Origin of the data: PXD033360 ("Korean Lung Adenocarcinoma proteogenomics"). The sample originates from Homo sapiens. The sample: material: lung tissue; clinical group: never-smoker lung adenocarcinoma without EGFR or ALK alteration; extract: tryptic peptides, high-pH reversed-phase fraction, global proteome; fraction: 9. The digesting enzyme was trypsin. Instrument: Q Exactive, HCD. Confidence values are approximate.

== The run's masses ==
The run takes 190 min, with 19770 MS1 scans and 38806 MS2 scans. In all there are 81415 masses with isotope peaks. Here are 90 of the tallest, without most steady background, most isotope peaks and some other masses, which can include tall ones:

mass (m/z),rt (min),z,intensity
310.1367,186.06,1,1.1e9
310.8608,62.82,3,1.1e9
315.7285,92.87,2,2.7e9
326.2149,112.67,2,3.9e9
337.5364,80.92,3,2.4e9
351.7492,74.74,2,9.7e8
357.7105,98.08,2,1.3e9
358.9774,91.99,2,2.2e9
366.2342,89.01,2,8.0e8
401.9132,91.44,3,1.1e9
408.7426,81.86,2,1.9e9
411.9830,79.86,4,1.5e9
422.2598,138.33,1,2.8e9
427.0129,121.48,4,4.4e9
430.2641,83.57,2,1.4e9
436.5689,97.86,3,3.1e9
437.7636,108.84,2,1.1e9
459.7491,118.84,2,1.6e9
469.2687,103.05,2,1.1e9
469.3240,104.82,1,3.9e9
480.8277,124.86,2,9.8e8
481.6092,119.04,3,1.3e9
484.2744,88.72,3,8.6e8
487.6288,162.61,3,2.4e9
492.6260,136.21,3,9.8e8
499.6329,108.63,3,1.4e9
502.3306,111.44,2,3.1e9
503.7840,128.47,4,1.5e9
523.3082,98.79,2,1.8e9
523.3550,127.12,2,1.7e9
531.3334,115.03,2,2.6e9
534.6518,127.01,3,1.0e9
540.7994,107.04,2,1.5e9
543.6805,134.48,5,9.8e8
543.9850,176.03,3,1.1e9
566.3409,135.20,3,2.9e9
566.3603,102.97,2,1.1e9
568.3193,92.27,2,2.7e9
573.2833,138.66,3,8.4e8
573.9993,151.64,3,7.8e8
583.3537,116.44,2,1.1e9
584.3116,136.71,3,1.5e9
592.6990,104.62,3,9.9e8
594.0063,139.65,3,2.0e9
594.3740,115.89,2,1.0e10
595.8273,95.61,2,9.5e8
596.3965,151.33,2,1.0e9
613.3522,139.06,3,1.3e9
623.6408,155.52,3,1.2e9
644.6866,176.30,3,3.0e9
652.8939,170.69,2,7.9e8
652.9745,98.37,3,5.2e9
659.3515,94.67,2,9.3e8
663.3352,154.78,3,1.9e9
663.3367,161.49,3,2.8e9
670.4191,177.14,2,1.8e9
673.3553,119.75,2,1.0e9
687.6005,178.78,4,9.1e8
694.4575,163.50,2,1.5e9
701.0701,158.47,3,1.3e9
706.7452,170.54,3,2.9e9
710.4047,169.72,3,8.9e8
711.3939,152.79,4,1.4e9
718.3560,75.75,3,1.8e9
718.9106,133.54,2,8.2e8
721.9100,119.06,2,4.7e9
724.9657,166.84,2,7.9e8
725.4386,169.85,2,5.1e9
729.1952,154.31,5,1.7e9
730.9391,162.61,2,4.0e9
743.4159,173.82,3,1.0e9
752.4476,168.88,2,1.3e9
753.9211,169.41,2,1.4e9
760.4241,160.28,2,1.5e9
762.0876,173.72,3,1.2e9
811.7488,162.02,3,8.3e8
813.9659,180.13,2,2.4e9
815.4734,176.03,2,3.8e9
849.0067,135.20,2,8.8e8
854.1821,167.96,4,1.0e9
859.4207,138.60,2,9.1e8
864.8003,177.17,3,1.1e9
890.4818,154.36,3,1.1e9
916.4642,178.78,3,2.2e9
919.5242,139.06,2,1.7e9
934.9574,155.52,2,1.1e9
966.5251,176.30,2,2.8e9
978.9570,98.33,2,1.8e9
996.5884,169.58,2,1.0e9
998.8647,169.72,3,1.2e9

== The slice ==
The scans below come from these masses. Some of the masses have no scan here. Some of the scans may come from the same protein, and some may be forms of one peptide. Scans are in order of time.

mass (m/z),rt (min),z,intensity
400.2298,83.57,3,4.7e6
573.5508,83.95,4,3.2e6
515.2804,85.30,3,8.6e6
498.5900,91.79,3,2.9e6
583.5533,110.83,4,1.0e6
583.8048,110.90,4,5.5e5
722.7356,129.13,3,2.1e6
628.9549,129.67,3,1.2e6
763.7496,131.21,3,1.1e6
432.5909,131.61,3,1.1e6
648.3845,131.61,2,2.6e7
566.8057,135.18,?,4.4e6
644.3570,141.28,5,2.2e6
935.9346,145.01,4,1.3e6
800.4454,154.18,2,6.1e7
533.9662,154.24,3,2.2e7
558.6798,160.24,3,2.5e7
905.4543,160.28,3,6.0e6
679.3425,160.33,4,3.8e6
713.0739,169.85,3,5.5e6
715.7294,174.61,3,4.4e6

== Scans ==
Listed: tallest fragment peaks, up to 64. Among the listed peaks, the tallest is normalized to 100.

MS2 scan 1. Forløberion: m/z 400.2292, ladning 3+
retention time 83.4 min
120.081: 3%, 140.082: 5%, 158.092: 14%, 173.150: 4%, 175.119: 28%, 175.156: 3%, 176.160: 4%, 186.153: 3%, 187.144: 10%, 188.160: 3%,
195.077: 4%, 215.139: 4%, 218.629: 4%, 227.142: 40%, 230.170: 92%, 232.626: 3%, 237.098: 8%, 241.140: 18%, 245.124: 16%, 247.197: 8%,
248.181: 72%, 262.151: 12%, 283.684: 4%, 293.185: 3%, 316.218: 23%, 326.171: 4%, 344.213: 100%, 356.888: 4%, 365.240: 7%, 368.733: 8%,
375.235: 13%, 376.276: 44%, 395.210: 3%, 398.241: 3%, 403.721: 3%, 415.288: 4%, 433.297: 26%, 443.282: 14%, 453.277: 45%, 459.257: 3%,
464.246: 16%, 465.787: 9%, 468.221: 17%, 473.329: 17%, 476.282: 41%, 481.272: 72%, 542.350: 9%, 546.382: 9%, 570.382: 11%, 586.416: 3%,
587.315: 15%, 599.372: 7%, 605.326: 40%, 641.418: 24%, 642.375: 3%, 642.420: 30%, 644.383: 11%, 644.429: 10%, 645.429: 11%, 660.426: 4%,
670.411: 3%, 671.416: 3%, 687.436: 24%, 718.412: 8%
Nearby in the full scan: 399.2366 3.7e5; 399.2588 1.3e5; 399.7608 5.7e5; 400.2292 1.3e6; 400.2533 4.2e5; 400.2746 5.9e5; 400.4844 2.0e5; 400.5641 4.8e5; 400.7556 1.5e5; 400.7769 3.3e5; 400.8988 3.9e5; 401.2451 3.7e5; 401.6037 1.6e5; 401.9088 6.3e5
Ion assignments: 175.119 (y1 +R), 262.151 (y2 +S), 375.235 (y3 +L), 476.282 (y4 +T), 605.326 (y5 +E), 718.412 (y6 +L), 344.213 (b1 +(tmt)-N), 481.272 (b2 +H), 241.140 (b2(2+)), 158.092 (y1-NH3), 245.124 (y2-NH3), 459.257 (y4-NH3), 587.315 (y5-H2O), 464.246 (b2-NH3), 232.626 (b2-NH3(2+)), 403.721 (b5-H2O(2+)), 316.218 (a1), 453.277 (a2), 187.144 (internal TL-CO), 215.139 (internal TL), 230.170 (tag ion)
Peptide: (tmt)-NHLETLSR (almost certain, 99%)
Source protein: M-phase phosphoprotein 8 (MPHOSPH8, Q99549)

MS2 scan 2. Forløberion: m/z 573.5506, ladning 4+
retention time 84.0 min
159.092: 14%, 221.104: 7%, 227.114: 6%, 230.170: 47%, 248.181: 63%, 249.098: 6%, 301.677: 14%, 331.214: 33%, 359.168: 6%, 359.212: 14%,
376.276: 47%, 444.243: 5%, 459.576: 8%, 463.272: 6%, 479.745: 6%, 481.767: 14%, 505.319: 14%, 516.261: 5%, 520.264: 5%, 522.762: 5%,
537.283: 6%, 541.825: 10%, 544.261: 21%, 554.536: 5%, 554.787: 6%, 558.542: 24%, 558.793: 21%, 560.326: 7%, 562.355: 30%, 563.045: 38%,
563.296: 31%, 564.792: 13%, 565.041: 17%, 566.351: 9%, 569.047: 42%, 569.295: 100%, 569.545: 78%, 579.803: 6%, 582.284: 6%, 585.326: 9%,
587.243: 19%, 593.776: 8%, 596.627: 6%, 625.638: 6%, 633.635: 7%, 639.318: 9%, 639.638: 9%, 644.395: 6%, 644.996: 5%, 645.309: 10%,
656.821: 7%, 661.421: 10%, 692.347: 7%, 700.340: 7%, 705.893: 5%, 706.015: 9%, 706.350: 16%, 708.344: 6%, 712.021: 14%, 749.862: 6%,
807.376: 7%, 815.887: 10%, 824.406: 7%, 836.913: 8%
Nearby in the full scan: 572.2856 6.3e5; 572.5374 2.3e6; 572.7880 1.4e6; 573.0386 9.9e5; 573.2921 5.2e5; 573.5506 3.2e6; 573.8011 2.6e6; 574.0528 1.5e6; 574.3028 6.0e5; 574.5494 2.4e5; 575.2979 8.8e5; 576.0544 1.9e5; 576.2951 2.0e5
Ion assignments: 376.276 (y1 +K(tmt)), 505.319 (y2 +E), 661.421 (y3 +R), 331.214 (y3(2+)), 481.767 (y5(2+) +WD), 459.576 (y8(3+) +ERE), 644.996 (y13(3+)), 359.212 (b1 +(tmt)-E), 301.677 (b3(2+) +SR), 522.762 (b7(2+)), 815.887 (b11(2+)), 544.261 (b11(3+)), 644.395 (y3-NH3), 537.283 (y6-H2O(2+)), 836.913 (y11-NH3(2+)), 656.821 (b9-NH3(2+)), 749.862 (b10-NH3(2+)), 807.376 (b11-NH3(2+)), 569.047 (p-H2O(4+)), 569.295 (p-NH3(4+)), 159.092 (immonium W), 230.170 (tag ion), 569.545 (p-NH3(4+) isotope)
Peptide: (tmt)-ESRPSEEREWDREK(tmt) (almost certain, 99%)
Source protein: Eukaryotic translation initiation factor 3 subunit A (EIF3A, Q14152)

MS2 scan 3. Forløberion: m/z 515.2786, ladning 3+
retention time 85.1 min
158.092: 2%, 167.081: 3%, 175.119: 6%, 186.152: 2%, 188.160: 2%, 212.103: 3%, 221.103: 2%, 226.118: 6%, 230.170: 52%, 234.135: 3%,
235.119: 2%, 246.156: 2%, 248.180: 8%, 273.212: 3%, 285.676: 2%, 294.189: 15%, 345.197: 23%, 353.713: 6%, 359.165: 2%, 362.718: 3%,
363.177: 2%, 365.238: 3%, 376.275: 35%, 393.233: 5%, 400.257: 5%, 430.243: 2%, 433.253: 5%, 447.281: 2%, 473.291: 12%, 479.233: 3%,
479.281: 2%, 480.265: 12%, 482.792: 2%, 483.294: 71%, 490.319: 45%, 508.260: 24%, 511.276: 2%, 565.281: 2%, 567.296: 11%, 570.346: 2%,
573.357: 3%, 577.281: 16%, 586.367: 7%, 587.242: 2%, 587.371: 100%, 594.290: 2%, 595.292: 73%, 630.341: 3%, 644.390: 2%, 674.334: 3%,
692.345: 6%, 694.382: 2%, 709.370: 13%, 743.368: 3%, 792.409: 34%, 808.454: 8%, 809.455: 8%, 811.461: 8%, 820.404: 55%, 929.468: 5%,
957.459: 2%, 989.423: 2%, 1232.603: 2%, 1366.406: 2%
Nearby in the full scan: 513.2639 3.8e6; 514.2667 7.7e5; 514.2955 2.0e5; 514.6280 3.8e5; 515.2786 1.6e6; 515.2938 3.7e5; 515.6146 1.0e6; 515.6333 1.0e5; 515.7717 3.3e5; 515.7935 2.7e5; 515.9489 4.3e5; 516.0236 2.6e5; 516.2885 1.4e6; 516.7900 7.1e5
Ion assignments: 376.275 (y1 +K(tmt)), 490.319 (y2 +N), 587.371 (y3 +P), 294.189 (y3(2+)), 362.718 (y4(2+) +H), 345.197 (b1 +(tmt)-D), 508.260 (b2 +Y), 595.292 (b3 +S), 692.345 (b4 +P), 820.404 (b5 +Q), 957.459 (b6 +H), 479.233 (b6(2+)), 473.291 (y2-NH3), 570.346 (y3-NH3), 285.676 (y3-NH3(2+)), 577.281 (b3-H2O), 674.334 (b4-H2O), 480.265 (a2), 567.296 (a3), 792.409 (a5), 929.468 (a6), 212.103 (internal PN), 226.118 (internal PQ), 235.119 (internal HP), 363.177 (internal PQH), 230.170 (tag ion)
Peptide: (tmt)-DYSPQHPNK(tmt) (almost certain, 99%)
Source protein: Olfactomedin-4 (OLFM4, Q6UX06)

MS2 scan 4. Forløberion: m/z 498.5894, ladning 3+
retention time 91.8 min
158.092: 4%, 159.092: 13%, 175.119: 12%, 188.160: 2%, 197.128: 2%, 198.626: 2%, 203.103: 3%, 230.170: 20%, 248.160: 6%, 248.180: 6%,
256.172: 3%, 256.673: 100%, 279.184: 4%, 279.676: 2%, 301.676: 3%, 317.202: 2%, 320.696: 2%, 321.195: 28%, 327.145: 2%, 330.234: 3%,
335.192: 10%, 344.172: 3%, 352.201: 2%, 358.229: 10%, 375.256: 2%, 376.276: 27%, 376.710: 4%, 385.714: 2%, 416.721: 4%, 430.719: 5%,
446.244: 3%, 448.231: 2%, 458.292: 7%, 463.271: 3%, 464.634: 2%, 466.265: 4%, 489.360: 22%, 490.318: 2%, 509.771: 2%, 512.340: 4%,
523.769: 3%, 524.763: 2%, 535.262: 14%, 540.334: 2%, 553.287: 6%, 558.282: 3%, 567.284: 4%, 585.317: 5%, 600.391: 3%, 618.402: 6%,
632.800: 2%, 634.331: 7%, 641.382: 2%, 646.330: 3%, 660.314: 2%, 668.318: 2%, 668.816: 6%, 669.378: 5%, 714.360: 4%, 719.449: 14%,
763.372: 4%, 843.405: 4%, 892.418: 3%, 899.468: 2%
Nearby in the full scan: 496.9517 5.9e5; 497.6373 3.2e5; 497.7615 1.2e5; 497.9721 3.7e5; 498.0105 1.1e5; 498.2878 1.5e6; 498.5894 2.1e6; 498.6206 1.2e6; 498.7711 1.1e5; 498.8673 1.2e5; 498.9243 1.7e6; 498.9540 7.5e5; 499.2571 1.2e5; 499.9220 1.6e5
Ion assignments: 175.119 (y1 +R), 448.231 (y3 +SW), 535.262 (y4 +S), 634.331 (y5 +V), 763.372 (y6 +E), 892.418 (y7 +E), 524.763 (y8(2+) +R), 317.202 (b1 +(tmt)-S), 446.244 (b2 +E), 301.676 (b3(2+) +R), 430.719 (b5(2+) +EE), 523.769 (b7(2+) +VS), 567.284 (b8(2+) +S), 158.092 (y1-NH3), 344.172 (y2-NH3), 585.317 (b3-NH3), 714.360 (b4-NH3), 843.405 (b5-NH3), 558.282 (b8-H2O(2+)), 159.092 (immonium W), 230.170 (tag ion)
Peptide: (tmt)-SEREEVSSWR (almost certain, 99%)
Source protein: Eukaryotic translation initiation factor 3 subunit A (EIF3A, Q14152)

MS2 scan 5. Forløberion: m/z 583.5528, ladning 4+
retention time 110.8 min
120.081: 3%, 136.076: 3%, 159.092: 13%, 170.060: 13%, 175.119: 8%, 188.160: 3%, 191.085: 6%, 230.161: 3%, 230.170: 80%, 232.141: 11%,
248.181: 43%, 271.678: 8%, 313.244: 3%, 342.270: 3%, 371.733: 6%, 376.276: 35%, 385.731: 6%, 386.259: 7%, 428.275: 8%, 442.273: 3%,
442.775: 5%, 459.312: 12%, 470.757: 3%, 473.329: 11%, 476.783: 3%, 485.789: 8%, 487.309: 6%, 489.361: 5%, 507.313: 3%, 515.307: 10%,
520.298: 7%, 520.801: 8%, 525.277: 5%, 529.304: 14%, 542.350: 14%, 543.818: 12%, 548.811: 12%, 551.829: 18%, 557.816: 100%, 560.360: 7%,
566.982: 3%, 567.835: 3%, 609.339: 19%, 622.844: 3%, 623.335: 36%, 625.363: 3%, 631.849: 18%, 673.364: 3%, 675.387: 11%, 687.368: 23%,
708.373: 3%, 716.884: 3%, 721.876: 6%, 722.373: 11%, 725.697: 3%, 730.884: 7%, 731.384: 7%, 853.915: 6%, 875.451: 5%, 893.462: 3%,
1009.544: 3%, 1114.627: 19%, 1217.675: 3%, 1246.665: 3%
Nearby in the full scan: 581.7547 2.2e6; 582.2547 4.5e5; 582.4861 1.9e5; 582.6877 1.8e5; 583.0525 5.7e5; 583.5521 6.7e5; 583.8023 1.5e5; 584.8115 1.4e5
Ion assignments: 376.276 (y1 +K(tmt)), 507.313 (y2 +M), 385.731 (b5(2+)), 442.273 (b6(2+) +I), 485.789 (b7(2+) +S), 529.304 (b8(2+) +S), 1114.627 (b9 +G), 557.816 (b9(2+)), 623.335 (b10(2+) +M), 687.368 (b11(2+) +Q), 730.884 (b12(2+) +S), 893.462 (y6-CH4SO), 476.783 (b7-H2O(2+)), 520.298 (b8-H2O(2+)), 548.811 (b9-H2O(2+)), 721.876 (b12-H2O(2+)), 722.373 (b12-NH3(2+)), 230.170 (tag ion), 442.775 (b6(2+) isotope), 520.801 (b8-H2O(2+) isotope), 731.384 (b12(2+) isotope)
Peptide: (tmt)-GRPMVISSGMQSM(ox)DTMK(tmt) picked at isotope +1 (about even, 45%) / (tmt)-GRPMVISSGMQSMDTM(ox)K(tmt) picked at isotope +1 (about even, 45%)
Localization is not certain.
Source protein: N-acetylneuraminate-9-phosphate synthase (NANS, Q9NR45)

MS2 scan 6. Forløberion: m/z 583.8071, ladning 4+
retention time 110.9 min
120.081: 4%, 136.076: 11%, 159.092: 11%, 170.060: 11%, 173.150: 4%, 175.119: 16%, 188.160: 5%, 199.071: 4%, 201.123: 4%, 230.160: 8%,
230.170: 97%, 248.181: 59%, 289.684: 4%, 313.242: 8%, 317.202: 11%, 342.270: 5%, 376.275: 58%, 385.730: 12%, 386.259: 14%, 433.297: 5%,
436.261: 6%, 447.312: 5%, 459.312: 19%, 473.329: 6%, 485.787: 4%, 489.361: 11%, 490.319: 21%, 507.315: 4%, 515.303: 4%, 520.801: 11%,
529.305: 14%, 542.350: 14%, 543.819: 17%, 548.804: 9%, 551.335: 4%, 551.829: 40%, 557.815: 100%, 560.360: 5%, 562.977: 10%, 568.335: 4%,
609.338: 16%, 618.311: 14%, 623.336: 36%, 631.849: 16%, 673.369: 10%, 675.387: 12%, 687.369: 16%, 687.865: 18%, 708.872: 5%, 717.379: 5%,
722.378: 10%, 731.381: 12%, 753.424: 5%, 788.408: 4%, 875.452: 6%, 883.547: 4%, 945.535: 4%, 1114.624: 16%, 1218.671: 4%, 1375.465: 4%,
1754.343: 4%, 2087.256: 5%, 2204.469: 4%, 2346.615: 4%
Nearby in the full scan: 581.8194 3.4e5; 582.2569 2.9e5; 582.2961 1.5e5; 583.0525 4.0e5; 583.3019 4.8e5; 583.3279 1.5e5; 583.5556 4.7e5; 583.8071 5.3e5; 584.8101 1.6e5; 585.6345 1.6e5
Ion assignments: 376.275 (y1 +K(tmt)), 507.315 (y2 +M), 385.730 (b5(2+)), 485.787 (b7(2+) +IS), 529.305 (b8(2+) +S), 1114.624 (b9 +G), 557.815 (b9(2+)), 623.336 (b10(2+) +M), 687.369 (b11(2+) +Q), 753.424 (b5-NH3), 548.804 (b9-H2O(2+)), 230.170 (tag ion), 687.865 (b11(2+) isotope)
Peptide: (tmt)-GRPMVISSGMQSM(ox)DTMK(tmt) picked at isotope +2 (highly likely, 85%)
Source protein: N-acetylneuraminate-9-phosphate synthase (NANS, Q9NR45)

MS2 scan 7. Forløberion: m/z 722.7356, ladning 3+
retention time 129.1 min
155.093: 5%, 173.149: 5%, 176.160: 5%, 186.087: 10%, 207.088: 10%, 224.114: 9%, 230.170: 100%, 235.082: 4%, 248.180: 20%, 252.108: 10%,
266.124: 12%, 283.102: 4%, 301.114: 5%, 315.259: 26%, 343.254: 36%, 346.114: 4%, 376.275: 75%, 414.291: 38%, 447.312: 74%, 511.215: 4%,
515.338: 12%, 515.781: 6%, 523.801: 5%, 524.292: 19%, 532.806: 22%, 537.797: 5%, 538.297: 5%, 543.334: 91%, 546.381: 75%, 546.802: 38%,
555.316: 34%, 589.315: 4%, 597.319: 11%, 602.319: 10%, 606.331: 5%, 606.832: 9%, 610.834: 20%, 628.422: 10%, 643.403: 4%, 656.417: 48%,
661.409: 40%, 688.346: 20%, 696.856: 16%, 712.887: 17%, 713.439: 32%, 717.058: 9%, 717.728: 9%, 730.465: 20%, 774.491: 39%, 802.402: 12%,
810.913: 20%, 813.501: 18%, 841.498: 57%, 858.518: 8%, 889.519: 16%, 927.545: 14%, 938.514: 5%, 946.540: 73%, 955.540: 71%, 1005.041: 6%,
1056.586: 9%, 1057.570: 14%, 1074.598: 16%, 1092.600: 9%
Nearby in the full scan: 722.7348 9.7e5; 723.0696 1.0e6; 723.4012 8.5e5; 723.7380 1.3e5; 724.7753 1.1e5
Ion assignments: 376.275 (y1 +K(tmt)), 447.312 (y2 +A), 546.381 (y3 +V), 661.409 (y4 +D), 774.491 (y5 +L), 889.519 (y6 +D), 946.540 (y7 +G), 1074.598 (y8 +Q), 606.331 (y9(2+) +H), 343.254 (b1 +(tmt)-I), 414.291 (b2 +A), 543.334 (b3 +E), 656.417 (b4 +I), 713.439 (b5 +G), 841.498 (b6 +Q), 955.540 (b7 +N), 1092.600 (b8 +H), 546.802 (b8(2+)), 610.834 (b9(2+) +Q), 696.856 (b11(2+) +GD), 810.913 (b13(2+) +LD), 643.403 (y4-H2O), 1056.586 (y8-H2O), 1057.570 (y8-NH3), 938.514 (b7-NH3), 602.319 (b9-NH3(2+)), 688.346 (b11-NH3(2+)), 802.402 (b13-NH3(2+)), 315.259 (a1), 515.338 (a3), 628.422 (a4), 813.501 (a6), 927.545 (a7), 717.058 (p-NH3(3+)), 186.087 (internal GQ), 224.114 (internal NH-CO), 252.108 (internal NH), 266.124 (internal HQ), 301.114 (internal QGD), 230.170 (tag ion)
Peptide: (tmt)-IAEIGQNHQGDLDVAK(tmt) (almost certain, 99%)
Source protein: N-acetylneuraminate-9-phosphate synthase (NANS, Q9NR45)

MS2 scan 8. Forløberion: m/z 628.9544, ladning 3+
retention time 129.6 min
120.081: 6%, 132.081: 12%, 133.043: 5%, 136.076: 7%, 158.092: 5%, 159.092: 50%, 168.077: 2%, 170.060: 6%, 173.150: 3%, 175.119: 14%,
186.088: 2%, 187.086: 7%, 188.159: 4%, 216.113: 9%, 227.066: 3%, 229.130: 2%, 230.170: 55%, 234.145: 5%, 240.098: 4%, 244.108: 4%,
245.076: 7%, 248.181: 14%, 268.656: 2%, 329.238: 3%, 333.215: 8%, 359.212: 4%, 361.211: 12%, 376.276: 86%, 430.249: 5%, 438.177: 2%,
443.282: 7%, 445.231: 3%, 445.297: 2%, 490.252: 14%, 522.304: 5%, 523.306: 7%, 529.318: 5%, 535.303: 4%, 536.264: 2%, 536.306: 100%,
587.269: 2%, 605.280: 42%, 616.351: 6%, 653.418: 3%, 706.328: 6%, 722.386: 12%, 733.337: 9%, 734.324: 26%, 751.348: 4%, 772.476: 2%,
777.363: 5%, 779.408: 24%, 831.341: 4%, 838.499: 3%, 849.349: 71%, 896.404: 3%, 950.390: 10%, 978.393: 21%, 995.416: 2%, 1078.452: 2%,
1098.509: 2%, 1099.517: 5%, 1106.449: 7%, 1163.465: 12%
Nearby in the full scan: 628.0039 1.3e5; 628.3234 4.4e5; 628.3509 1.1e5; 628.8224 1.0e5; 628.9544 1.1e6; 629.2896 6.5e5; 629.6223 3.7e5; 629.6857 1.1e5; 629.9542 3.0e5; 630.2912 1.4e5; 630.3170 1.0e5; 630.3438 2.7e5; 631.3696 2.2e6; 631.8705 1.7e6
Ion assignments: 376.276 (y1 +K(tmt)), 536.306 (y2 +C(cam)), 268.656 (y2(2+)), 722.386 (y3 +W), 779.408 (y4 +G), 361.211 (b1 +(tmt)-M), 490.252 (b2 +E), 605.280 (b3 +D), 734.324 (b4 +E), 849.349 (b5 +D), 978.393 (b6 +E), 1106.449 (b7 +Q), 1163.465 (b8 +G), 587.269 (b3-H2O), 831.341 (b5-H2O), 333.215 (a1), 706.328 (a4), 1078.452 (a7), 158.092 (internal QG-CO), 186.088 (internal QG), 216.113 (internal GW-CO), 227.066 (internal ED-H2O), 244.108 (internal GW), 245.076 (internal ED), 133.043 (immonium C(cam)), 159.092 (immonium W), 230.170 (tag ion)
Peptide: (tmt)-MEDEDEQGWC(cam)K(tmt) (almost certain, 99%)
Source protein: Protein kinase C and casein kinase substrate in neurons protein 2 (PACSIN2, Q9UNF0)

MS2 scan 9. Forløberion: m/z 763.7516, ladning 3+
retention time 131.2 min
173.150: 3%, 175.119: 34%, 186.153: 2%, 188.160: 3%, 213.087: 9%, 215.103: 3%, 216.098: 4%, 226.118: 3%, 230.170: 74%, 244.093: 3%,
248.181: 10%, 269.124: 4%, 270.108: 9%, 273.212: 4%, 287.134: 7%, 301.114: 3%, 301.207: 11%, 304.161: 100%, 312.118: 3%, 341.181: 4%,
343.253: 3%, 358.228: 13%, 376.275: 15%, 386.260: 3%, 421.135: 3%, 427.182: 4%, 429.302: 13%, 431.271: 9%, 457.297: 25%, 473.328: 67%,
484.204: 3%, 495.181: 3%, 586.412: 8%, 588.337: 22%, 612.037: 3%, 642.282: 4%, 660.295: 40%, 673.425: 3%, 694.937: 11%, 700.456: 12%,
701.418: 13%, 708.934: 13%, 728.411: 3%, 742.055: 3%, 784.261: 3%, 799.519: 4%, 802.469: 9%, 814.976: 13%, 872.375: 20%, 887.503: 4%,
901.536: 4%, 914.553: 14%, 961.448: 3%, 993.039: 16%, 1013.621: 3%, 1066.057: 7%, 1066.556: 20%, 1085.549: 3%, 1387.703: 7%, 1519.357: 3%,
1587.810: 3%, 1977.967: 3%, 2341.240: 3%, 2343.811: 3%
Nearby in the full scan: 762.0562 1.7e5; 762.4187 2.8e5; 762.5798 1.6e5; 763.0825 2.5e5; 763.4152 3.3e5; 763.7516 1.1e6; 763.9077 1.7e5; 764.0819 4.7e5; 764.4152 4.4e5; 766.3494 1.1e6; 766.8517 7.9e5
Ion assignments: 175.119 (y1 +R), 304.161 (y2 +E), 660.295 (y6), 872.375 (y8 +PD), 1387.703 (y11 +GTK(tmt)), 1587.810 (y13 +TV), 301.207 (b1 +(tmt)-A), 358.228 (b2 +G), 457.297 (b3 +V), 588.337 (b4 +M), 701.418 (b5 +L), 802.469 (b6 +T), 901.536 (b7 +V), 708.934 (b10(2+) +GTK(tmt)), 814.976 (b12(2+) +PD), 993.039 (b16(2+)), 287.134 (y2-NH3), 642.282 (y6-H2O), 273.212 (a1), 429.302 (a3), 673.425 (a5), 213.087 (internal PD), 270.108 (internal PDG), 230.170 (tag ion)
Peptide: (tmt)-AGVMLTVGTK(tmt)PDGSPDER picked at isotope +1 (almost certain, 99%)
Source protein: Transient receptor potential cation channel subfamily V member 2 (TRPV2, Q9Y5S1)

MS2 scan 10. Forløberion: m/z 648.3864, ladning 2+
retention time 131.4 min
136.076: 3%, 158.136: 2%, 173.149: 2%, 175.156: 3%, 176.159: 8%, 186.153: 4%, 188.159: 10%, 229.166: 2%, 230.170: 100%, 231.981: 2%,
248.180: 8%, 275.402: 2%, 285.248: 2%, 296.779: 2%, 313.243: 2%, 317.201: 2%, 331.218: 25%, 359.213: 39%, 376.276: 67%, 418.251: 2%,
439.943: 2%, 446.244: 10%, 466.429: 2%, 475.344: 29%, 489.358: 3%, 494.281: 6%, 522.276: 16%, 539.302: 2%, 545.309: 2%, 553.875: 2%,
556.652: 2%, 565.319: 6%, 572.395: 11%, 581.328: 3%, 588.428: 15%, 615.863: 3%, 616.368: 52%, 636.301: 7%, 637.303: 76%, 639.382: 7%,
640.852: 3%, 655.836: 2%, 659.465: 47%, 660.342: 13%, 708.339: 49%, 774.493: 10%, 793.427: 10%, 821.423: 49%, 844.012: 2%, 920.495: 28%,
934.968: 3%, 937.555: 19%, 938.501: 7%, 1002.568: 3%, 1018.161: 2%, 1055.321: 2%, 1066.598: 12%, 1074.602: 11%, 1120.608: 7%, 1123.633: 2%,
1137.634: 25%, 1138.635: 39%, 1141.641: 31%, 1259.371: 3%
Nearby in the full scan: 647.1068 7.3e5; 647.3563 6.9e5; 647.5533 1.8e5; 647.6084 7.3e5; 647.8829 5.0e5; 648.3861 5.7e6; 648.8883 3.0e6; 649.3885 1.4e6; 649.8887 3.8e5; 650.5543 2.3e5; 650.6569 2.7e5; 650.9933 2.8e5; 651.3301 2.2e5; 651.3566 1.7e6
Ion assignments: 376.276 (y1 +K(tmt)), 475.344 (y2 +V), 588.428 (y3 +L), 659.465 (y4 +A), 774.493 (y5 +D), 937.555 (y6 +Y), 359.213 (b1 +(tmt)-E), 522.276 (b2 +Y), 637.303 (b3 +D), 708.339 (b4 +A), 821.423 (b5 +L), 920.495 (b6 +V), 331.218 (a1), 494.281 (a2), 793.427 (a5), 639.382 (p-H2O(2+)), 136.076 (immonium Y), 230.170 (tag ion)
Peptide: (tmt)-EYDALVK(tmt) (almost certain, 99%)
Source protein: Unconventional myosin-VI (MYO6, Q9UM54)

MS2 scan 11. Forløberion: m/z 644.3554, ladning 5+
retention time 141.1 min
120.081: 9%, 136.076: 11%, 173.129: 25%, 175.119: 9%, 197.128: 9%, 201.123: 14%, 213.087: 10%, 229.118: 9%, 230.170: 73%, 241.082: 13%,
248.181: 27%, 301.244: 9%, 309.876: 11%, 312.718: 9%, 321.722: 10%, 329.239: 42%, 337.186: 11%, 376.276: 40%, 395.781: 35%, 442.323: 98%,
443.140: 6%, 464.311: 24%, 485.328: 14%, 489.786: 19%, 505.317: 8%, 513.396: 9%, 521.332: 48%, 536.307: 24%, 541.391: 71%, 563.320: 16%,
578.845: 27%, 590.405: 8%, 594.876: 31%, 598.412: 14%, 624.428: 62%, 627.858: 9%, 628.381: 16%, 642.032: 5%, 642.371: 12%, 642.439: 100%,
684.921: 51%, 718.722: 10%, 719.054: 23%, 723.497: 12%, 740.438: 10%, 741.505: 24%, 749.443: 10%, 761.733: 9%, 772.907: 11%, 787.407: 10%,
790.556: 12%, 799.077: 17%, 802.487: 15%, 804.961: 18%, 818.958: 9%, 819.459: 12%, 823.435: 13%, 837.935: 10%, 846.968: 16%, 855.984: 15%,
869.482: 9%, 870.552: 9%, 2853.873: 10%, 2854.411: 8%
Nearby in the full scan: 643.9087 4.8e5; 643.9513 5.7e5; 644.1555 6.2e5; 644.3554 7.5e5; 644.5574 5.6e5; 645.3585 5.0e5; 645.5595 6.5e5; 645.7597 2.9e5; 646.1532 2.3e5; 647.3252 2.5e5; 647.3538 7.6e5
Ion assignments: 376.276 (y1 +K(tmt)), 790.556 (y3 +GK(tmt)), 395.781 (y3(2+)), 464.311 (y4(2+) +H), 309.876 (y4(3+)), 521.332 (y5(2+) +N), 578.845 (y6(2+) +D), 628.381 (y7(2+) +V), 684.921 (y8(2+) +L), 749.443 (y9(2+) +E), 329.239 (b1 +(tmt)-V), 442.323 (b2 +L), 541.391 (b3 +V), 642.439 (b4 +T), 741.505 (b5 +V), 870.552 (b6 +E), 740.438 (y9-H2O(2+)), 804.961 (y10-H2O(2+)), 624.428 (b4-H2O), 723.497 (b5-H2O), 301.244 (a1), 513.396 (a3), 173.129 (internal VT-CO), 201.123 (internal VT), 229.118 (internal VE), 230.170 (tag ion)
Peptide: (tmt)-VLVTVEEDDTIM(ox)EELVDNHGK(tmt)K(tmt) picked at isotope +1 (highly likely, 90%)
Source protein: N-acetylneuraminate-9-phosphate synthase (NANS, Q9NR45)

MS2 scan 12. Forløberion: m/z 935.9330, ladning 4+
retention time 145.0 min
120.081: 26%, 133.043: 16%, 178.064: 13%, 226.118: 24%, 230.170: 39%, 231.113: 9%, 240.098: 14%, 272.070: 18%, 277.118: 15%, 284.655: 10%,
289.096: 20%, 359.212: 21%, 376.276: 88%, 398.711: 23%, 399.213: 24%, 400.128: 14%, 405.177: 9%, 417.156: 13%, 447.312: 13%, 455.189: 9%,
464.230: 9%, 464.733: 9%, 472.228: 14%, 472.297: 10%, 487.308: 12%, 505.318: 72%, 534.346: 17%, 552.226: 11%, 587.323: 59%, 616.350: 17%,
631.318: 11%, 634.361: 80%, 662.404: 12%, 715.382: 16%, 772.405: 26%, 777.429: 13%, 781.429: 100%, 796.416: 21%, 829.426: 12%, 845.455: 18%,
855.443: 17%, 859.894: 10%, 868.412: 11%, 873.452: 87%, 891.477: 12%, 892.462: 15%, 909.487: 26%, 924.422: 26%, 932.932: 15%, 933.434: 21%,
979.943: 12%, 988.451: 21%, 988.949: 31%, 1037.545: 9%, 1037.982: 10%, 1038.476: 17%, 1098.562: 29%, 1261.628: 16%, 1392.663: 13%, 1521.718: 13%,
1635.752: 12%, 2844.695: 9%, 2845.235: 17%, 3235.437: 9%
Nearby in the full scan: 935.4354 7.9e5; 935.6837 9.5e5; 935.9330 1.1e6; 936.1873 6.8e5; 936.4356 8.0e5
Ion assignments: 376.276 (y1 +K(tmt)), 505.318 (y2 +E), 634.361 (y3 +E), 781.429 (y4 +F), 909.487 (y5 +Q), 1037.545 (y6 +Q), 359.212 (b1 +(tmt)-E), 472.297 (b2 +L), 587.323 (b3 +D), 715.382 (b4 +Q), 772.405 (b5 +G), 873.452 (b6 +T), 1098.562 (b8 +PQ), 1261.628 (b9 +Y), 1392.663 (b10 +M), 1521.718 (b11 +E), 1635.752 (b12 +N), 487.308 (y2-H2O), 616.350 (y3-H2O), 891.477 (y5-H2O), 892.462 (y5-NH3), 855.443 (b6-H2O), 845.455 (a6), 226.118 (internal PQ), 277.118 (internal FE), 289.096 (internal QC(cam)), 405.177 (internal FEQ), 417.156 (internal QC(cam)Q), 120.081 (immonium F), 133.043 (immonium C(cam)), 230.170 (tag ion)
Peptide: (tmt)-ELDQGTPQYMENM(ox)EQVFEQC(cam)QQFEEK(tmt) picked at isotope +1 (highly likely, 95%)
Source protein: Protein kinase C and casein kinase substrate in neurons protein 2 (PACSIN2, Q9UNF0)

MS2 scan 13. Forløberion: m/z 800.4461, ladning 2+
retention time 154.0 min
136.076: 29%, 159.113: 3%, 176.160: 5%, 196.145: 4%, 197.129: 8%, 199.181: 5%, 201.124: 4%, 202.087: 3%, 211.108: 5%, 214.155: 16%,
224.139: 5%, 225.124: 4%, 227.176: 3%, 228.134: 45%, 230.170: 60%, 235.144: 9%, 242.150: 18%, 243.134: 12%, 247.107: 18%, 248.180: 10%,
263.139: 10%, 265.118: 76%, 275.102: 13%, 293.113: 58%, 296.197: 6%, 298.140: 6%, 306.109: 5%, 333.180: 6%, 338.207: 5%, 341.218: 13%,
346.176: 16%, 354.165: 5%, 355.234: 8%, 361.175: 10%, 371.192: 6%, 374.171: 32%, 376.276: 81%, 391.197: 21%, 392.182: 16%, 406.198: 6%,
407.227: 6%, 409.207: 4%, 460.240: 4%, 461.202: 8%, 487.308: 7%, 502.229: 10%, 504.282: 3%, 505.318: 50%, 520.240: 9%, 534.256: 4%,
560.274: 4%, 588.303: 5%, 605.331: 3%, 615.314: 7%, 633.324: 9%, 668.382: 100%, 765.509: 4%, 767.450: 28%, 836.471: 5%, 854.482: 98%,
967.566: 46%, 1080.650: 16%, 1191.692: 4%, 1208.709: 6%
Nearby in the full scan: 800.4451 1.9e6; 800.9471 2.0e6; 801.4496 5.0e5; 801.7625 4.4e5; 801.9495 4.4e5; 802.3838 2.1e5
Ion assignments: 376.276 (y1 +K(tmt)), 505.318 (y2 +E), 668.382 (y3 +Y), 767.450 (y4 +V), 854.482 (y5 +S), 967.566 (y6 +I), 1080.650 (y7 +L), 1208.709 (y8 +Q), 293.113 (b2 +EY), 392.182 (b3 +V), 520.240 (b4 +Q), 633.324 (b5 +L), 487.308 (y2-H2O), 836.471 (y5-H2O), 1191.692 (y8-NH3), 275.102 (b2-H2O), 374.171 (b3-H2O), 502.229 (b4-H2O), 615.314 (b5-H2O), 265.118 (a2), 605.331 (a5), 199.181 (internal LI-CO), 201.124 (internal IS), 214.155 (internal QL-CO), 227.176 (internal LI), 228.134 (internal VQ), 235.144 (internal YV-CO), 242.150 (internal QL), 263.139 (internal YV), 341.218 (internal VQL), 355.234 (internal QLI), 391.197 (internal YVQ), 504.282 (internal YVQL), 136.076 (immonium Y), 230.170 (tag ion)
Peptide: EYVQLISVYEK(tmt) (almost certain, 99%)
Source protein: Olfactomedin-4 (OLFM4, Q6UX06)

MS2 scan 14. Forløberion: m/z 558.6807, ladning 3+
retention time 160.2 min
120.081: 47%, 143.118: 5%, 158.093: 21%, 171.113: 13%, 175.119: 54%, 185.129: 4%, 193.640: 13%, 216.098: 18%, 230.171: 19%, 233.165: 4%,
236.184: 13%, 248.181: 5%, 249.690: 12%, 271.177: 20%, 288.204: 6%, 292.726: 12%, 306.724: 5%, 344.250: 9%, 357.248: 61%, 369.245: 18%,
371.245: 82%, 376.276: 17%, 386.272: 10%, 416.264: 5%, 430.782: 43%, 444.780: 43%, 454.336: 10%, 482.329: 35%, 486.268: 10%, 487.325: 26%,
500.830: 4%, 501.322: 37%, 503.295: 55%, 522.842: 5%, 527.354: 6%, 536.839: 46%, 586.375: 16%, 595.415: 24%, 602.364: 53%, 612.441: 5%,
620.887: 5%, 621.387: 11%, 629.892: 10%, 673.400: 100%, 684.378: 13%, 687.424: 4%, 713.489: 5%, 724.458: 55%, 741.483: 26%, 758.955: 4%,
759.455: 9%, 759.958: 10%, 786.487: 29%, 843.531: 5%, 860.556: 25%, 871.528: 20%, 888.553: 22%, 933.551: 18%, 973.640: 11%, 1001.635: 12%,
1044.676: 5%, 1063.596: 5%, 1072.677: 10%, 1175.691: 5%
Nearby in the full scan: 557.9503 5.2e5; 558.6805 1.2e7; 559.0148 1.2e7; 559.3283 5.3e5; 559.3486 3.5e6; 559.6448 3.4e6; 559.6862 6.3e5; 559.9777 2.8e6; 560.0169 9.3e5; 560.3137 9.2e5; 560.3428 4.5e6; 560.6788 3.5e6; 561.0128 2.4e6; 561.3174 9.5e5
Ion assignments: 175.119 (y1 +R), 288.204 (y2 +L), 416.264 (y3 +Q), 503.295 (y4 +S), 602.364 (y5 +V), 673.400 (y6 +A), 786.487 (y7 +I), 933.551 (y8 +F), 1175.691 (y10 +LE), 386.272 (b1 +(tmt)-R), 193.640 (b1(2+)), 612.441 (b3 +IL), 306.724 (b3(2+)), 741.483 (b4 +E), 371.245 (b4(2+)), 888.553 (b5 +F), 444.780 (b5(2+)), 1001.635 (b6 +I), 501.322 (b6(2+)), 1072.677 (b7 +A), 536.839 (b7(2+)), 586.375 (b8(2+) +V), 629.892 (b9(2+) +S), 158.093 (y1-NH3), 271.177 (y2-NH3), 486.268 (y4-NH3), 482.329 (b2-NH3), 595.415 (b3-NH3), 724.458 (b4-NH3), 871.528 (b5-NH3), 620.887 (b9-H2O(2+)), 713.489 (a4), 860.556 (a5), 973.640 (a6), 1044.676 (a7), 143.118 (internal AV-CO), 171.113 (internal AV), 185.129 (internal IA), 216.098 (internal SQ), 120.081 (immonium F), 230.171 (tag ion)
Peptide: (tmt)-RILEFIAVSQLR (almost certain, 99%)
Source protein: Lon protease homolog, mitochondrial (LONP1, P36776)

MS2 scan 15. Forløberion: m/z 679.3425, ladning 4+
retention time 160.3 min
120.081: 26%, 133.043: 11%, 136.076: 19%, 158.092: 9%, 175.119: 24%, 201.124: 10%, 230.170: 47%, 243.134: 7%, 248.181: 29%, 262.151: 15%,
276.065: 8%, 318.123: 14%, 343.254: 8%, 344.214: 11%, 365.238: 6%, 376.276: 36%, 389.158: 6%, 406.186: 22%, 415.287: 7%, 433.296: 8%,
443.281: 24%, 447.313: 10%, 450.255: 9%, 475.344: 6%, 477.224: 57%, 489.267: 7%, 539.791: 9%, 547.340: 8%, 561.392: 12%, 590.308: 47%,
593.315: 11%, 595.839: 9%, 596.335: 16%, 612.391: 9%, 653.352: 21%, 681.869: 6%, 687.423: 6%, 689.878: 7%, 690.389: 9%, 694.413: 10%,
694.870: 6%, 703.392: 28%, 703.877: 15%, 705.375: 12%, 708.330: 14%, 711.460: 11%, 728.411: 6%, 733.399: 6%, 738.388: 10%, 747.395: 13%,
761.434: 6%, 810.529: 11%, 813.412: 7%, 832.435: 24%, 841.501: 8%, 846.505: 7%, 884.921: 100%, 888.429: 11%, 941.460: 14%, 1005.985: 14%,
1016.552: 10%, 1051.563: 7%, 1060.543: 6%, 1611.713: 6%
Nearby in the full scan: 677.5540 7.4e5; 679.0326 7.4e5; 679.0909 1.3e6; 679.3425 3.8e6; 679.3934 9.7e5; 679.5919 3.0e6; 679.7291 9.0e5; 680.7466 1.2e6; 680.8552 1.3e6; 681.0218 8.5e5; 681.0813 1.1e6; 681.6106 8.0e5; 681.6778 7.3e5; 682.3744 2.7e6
Ion assignments: 175.119 (y1 +R), 406.186 (y3 +AC(cam)), 477.224 (y4 +A), 590.308 (y5 +L), 703.392 (y6 +L), 832.435 (y7 +E), 1060.543 (y9 +DI), 593.315 (b3 +(tmt)-YAE), 489.267 (b6(2+) +LRD), 539.791 (b7(2+) +T), 596.335 (b8(2+) +I), 653.352 (b9(2+) +N), 703.877 (b10(2+) +T), 747.395 (b11(2+) +S), 884.921 (b13(2+) +C(cam)D), 941.460 (b14(2+) +I), 1005.985 (b15(2+) +E), 158.092 (y1-NH3), 318.123 (y2-NH3), 389.158 (y3-NH3), 694.870 (b10-H2O(2+)), 738.388 (b11-H2O(2+)), 365.238 (a1), 243.134 (internal EL), 276.065 (internal C(cam)D), 133.043 (immonium C(cam)), 136.076 (immonium Y), 230.170 (tag ion)
Peptide: (tmt)-YAELRDTINTSC(cam)DIELLAAC(cam)R picked at isotope +1 (almost certain, 99%)
Source protein: Unconventional myosin-VI (MYO6, Q9UM54)

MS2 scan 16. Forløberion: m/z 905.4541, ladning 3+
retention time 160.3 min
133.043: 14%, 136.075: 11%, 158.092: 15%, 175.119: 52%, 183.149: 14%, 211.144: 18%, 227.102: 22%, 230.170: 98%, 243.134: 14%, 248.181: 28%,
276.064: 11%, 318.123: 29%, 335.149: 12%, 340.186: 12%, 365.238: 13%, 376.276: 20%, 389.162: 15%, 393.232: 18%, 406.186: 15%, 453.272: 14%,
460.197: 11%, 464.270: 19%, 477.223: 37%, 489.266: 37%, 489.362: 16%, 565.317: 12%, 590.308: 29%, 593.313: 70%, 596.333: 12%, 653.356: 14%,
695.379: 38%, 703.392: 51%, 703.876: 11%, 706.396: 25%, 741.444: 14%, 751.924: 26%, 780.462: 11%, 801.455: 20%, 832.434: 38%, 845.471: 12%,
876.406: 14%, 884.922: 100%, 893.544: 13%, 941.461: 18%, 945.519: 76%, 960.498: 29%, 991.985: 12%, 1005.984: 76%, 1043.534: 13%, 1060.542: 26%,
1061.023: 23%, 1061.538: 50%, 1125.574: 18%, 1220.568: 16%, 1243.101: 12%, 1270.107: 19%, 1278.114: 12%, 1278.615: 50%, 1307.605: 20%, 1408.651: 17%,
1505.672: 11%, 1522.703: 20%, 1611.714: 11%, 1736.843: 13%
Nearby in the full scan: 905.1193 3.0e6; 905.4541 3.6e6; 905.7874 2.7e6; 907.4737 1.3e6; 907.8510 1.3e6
Ion assignments: 175.119 (y1 +R), 335.149 (y2 +C(cam)), 406.186 (y3 +A), 477.223 (y4 +A), 590.308 (y5 +L), 703.392 (y6 +L), 832.434 (y7 +E), 945.519 (y8 +I), 1060.542 (y9 +D), 1220.568 (y10 +C(cam)), 1307.605 (y11 +S), 1408.651 (y12 +T), 1522.703 (y13 +N), 1736.843 (y15 +TI), 1061.023 (y18(2+) +LRD), 393.232 (b1 +(tmt)-Y), 464.270 (b2 +A), 593.313 (b3 +E), 706.396 (b4 +L), 489.266 (b6(2+) +RD), 596.333 (b8(2+) +TI), 653.356 (b9(2+) +N), 703.876 (b10(2+) +T), 884.922 (b13(2+) +SC(cam)D), 941.461 (b14(2+) +I), 1005.984 (b15(2+) +E), 158.092 (y1-NH3), 318.123 (y2-NH3), 389.162 (y3-NH3), 460.197 (y4-NH3), 1505.672 (y13-NH3), 845.471 (b5-NH3), 960.498 (b6-NH3), 1061.538 (b7-NH3), 876.406 (b13-NH3(2+)), 365.238 (a1), 565.317 (a3), 243.134 (internal EL), 276.064 (internal C(cam)D), 133.043 (immonium C(cam)), 136.075 (immonium Y), 230.170 (tag ion)
Peptide: (tmt)-YAELRDTINTSC(cam)DIELLAAC(cam)R picked at isotope +1 (almost certain, 99%)
Source protein: Unconventional myosin-VI (MYO6, Q9UM54)

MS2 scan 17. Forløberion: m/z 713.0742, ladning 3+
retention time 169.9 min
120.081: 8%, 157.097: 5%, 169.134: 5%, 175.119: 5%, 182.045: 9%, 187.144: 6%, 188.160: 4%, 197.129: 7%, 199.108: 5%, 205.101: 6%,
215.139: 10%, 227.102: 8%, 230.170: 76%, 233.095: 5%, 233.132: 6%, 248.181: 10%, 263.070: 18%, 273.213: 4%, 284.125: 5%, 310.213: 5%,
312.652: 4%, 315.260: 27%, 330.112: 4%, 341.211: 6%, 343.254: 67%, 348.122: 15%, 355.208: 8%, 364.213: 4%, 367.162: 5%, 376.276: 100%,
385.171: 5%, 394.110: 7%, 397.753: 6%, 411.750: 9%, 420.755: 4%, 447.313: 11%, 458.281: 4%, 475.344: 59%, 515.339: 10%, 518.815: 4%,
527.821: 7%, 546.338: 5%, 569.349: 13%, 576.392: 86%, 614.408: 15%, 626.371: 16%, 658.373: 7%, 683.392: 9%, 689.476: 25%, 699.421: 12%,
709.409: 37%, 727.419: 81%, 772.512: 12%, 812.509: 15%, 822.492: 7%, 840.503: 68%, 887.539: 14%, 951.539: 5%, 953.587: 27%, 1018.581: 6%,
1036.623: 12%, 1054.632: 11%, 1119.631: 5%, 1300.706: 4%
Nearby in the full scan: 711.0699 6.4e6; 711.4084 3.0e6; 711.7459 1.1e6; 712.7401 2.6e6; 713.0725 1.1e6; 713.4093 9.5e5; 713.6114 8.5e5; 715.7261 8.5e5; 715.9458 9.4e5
Ion assignments: 376.276 (y1 +K(tmt)), 475.344 (y2 +V), 576.392 (y3 +T), 689.476 (y4 +L), 951.539 (y6 +DM(ox)), 343.254 (b1 +(tmt)-I), 569.349 (b3 +PE), 626.371 (b4 +G), 727.419 (b5 +T), 840.503 (b6 +I), 953.587 (b7 +L), 1054.632 (b8 +T), 1300.706 (b10 +MD), 772.512 (y5-CH4SO), 887.539 (y6-CH4SO), 1018.581 (y7-CH4SO), 1119.631 (y8-CH4SO), 709.409 (b5-H2O), 822.492 (b6-H2O), 1036.623 (b8-H2O), 315.260 (a1), 699.421 (a5), 812.509 (a6), 187.144 (internal TI-CO), 197.129 (internal TI-H2O), 199.108 (internal PE-CO), 205.101 (internal TM-CO), 215.139 (internal TI), 227.102 (internal PE), 233.095 (internal TM), 263.070 (internal DM(ox)), 284.125 (internal PEG), 330.112 (internal TMD-H2O), 348.122 (internal TMD), 385.171 (internal PEGT), 394.110 (internal MDM(ox)), 230.170 (tag ion)
Peptide: (tmt)-IPEGTILTMDM(ox)LTVK(tmt) picked at isotope +1 (almost certain, 98%)
Source protein: N-acetylneuraminate-9-phosphate synthase (NANS, Q9NR45)

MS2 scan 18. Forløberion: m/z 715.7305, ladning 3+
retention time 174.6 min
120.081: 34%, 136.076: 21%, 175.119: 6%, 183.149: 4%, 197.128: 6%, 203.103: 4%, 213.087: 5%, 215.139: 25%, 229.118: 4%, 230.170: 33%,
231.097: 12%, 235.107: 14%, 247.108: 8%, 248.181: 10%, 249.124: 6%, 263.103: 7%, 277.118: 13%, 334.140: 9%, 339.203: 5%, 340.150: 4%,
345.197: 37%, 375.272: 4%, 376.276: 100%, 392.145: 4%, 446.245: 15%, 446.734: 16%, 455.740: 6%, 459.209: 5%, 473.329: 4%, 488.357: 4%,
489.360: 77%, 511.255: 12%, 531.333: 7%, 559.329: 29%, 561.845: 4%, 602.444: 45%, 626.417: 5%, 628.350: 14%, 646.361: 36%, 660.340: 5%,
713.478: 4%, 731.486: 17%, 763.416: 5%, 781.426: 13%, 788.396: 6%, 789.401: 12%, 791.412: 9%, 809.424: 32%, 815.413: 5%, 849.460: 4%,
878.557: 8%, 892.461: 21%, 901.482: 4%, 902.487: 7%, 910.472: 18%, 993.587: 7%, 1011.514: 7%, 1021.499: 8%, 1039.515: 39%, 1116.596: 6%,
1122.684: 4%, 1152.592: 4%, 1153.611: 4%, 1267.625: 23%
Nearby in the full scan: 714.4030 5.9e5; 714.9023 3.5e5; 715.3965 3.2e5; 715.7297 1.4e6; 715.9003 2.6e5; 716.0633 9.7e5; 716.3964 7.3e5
Ion assignments: 376.276 (y1 +K(tmt)), 489.360 (y2 +I), 602.444 (y3 +L), 731.486 (y4 +E), 878.557 (y5 +F), 993.587 (y6 +D), 345.197 (b1 +(tmt)-D), 446.245 (b2 +T), 559.329 (b3 +I), 646.361 (b4 +S), 809.424 (b5 +Y), 910.472 (b6 +T), 1039.515 (b7 +E), 1152.592 (b8 +L), 1267.625 (b9 +D), 713.478 (y4-H2O), 628.350 (b4-H2O), 791.412 (b5-H2O), 892.461 (b6-H2O), 1021.499 (b7-H2O), 531.333 (a3), 781.426 (a5), 1011.514 (a7), 197.128 (internal TI-H2O), 203.103 (internal TE-CO), 213.087 (internal TE-H2O), 215.139 (internal TI), 229.118 (internal LD), 231.097 (internal TE), 235.107 (internal DF-CO), 249.124 (internal FE-CO), 263.103 (internal DF), 277.118 (internal FE), 392.145 (internal DFE), 459.209 (internal TELD), 120.081 (immonium F), 136.076 (immonium Y), 230.170 (tag ion)
Peptide: (tmt)-DTISYTELDFELIK(tmt) (almost certain, 99%)
Source protein: Olfactomedin-4 (OLFM4, Q6UX06)

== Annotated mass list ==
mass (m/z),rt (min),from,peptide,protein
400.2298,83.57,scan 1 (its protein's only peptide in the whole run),(tmt)-NHLETLSR,MPHOSPH8 (rests on one peptide)
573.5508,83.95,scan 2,(tmt)-ESRPSEEREWDREK(tmt),EIF3A
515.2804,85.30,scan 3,(tmt)-DYSPQHPNK(tmt),OLFM4
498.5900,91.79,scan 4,(tmt)-SEREEVSSWR,EIF3A
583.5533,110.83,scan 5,(tmt)-GRPMVISSGMQSM(ox)DTMK(tmt) picked at isotope +1 (site uncertain),NANS
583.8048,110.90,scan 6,(tmt)-GRPMVISSGMQSM(ox)DTMK(tmt) picked at isotope +2,NANS
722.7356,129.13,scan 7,(tmt)-IAEIGQNHQGDLDVAK(tmt),NANS
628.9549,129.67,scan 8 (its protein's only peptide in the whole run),(tmt)-MEDEDEQGWC(cam)K(tmt),PACSIN2 (rests on one peptide)
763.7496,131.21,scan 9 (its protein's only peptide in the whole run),(tmt)-AGVMLTVGTK(tmt)PDGSPDER picked at isotope +1,TRPV2 (rests on one peptide)
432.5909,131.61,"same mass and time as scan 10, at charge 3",(tmt)-EYDALVK(tmt),MYO6
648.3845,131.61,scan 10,(tmt)-EYDALVK(tmt),MYO6
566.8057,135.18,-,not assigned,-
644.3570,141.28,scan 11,(tmt)-VLVTVEEDDTIM(ox)EELVDNHGK(tmt)K(tmt) picked at isotope +1,NANS
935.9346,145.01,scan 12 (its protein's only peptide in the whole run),(tmt)-ELDQGTPQYMENM(ox)EQVFEQC(cam)QQFEEK(tmt) picked at isotope +1,PACSIN2 (rests on one peptide)
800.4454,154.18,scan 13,EYVQLISVYEK(tmt),OLFM4
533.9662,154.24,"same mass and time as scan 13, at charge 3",EYVQLISVYEK(tmt),OLFM4
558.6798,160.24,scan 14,(tmt)-RILEFIAVSQLR,LONP1
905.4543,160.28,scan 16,(tmt)-YAELRDTINTSC(cam)DIELLAAC(cam)R picked at isotope +1,MYO6
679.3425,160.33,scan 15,(tmt)-YAELRDTINTSC(cam)DIELLAAC(cam)R picked at isotope +1,MYO6
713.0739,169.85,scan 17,(tmt)-IPEGTILTMDM(ox)LTVK(tmt) picked at isotope +1,NANS
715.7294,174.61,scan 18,(tmt)-DTISYTELDFELIK(tmt),OLFM4

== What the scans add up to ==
- Scans 2 and 4: 2 peptides of Eukaryotic translation initiation factor 3 subunit A (EIF3A, Q14152). These scans cover residues 1194-1207 and 1302-1311 of its 1382 residues.
- Scans 3, 13 and 18: 3 peptides of Olfactomedin-4 (OLFM4, Q6UX06). These scans cover residues 122-132, 147-160 and 277-285 of its 510 residues.
- Scans 5, 6, 7, 11 and 17: 4 peptides of N-acetylneuraminate-9-phosphate synthase (NANS, Q9NR45). These scans cover residues 22-37, 150-166, 301-315 and 335-356 of its 359 residues.
- Scans 8 and 12: 2 peptides of Protein kinase C and casein kinase substrate in neurons protein 2 (PACSIN2, Q9UNF0). These scans cover residues 214-239 and 456-466 of its 486 residues.
- Scans 10, 15 and 16: 2 peptides of Unconventional myosin-VI (MYO6, Q9UM54). These scans cover residues 898-904 and 1091-1111 of its 1294 residues.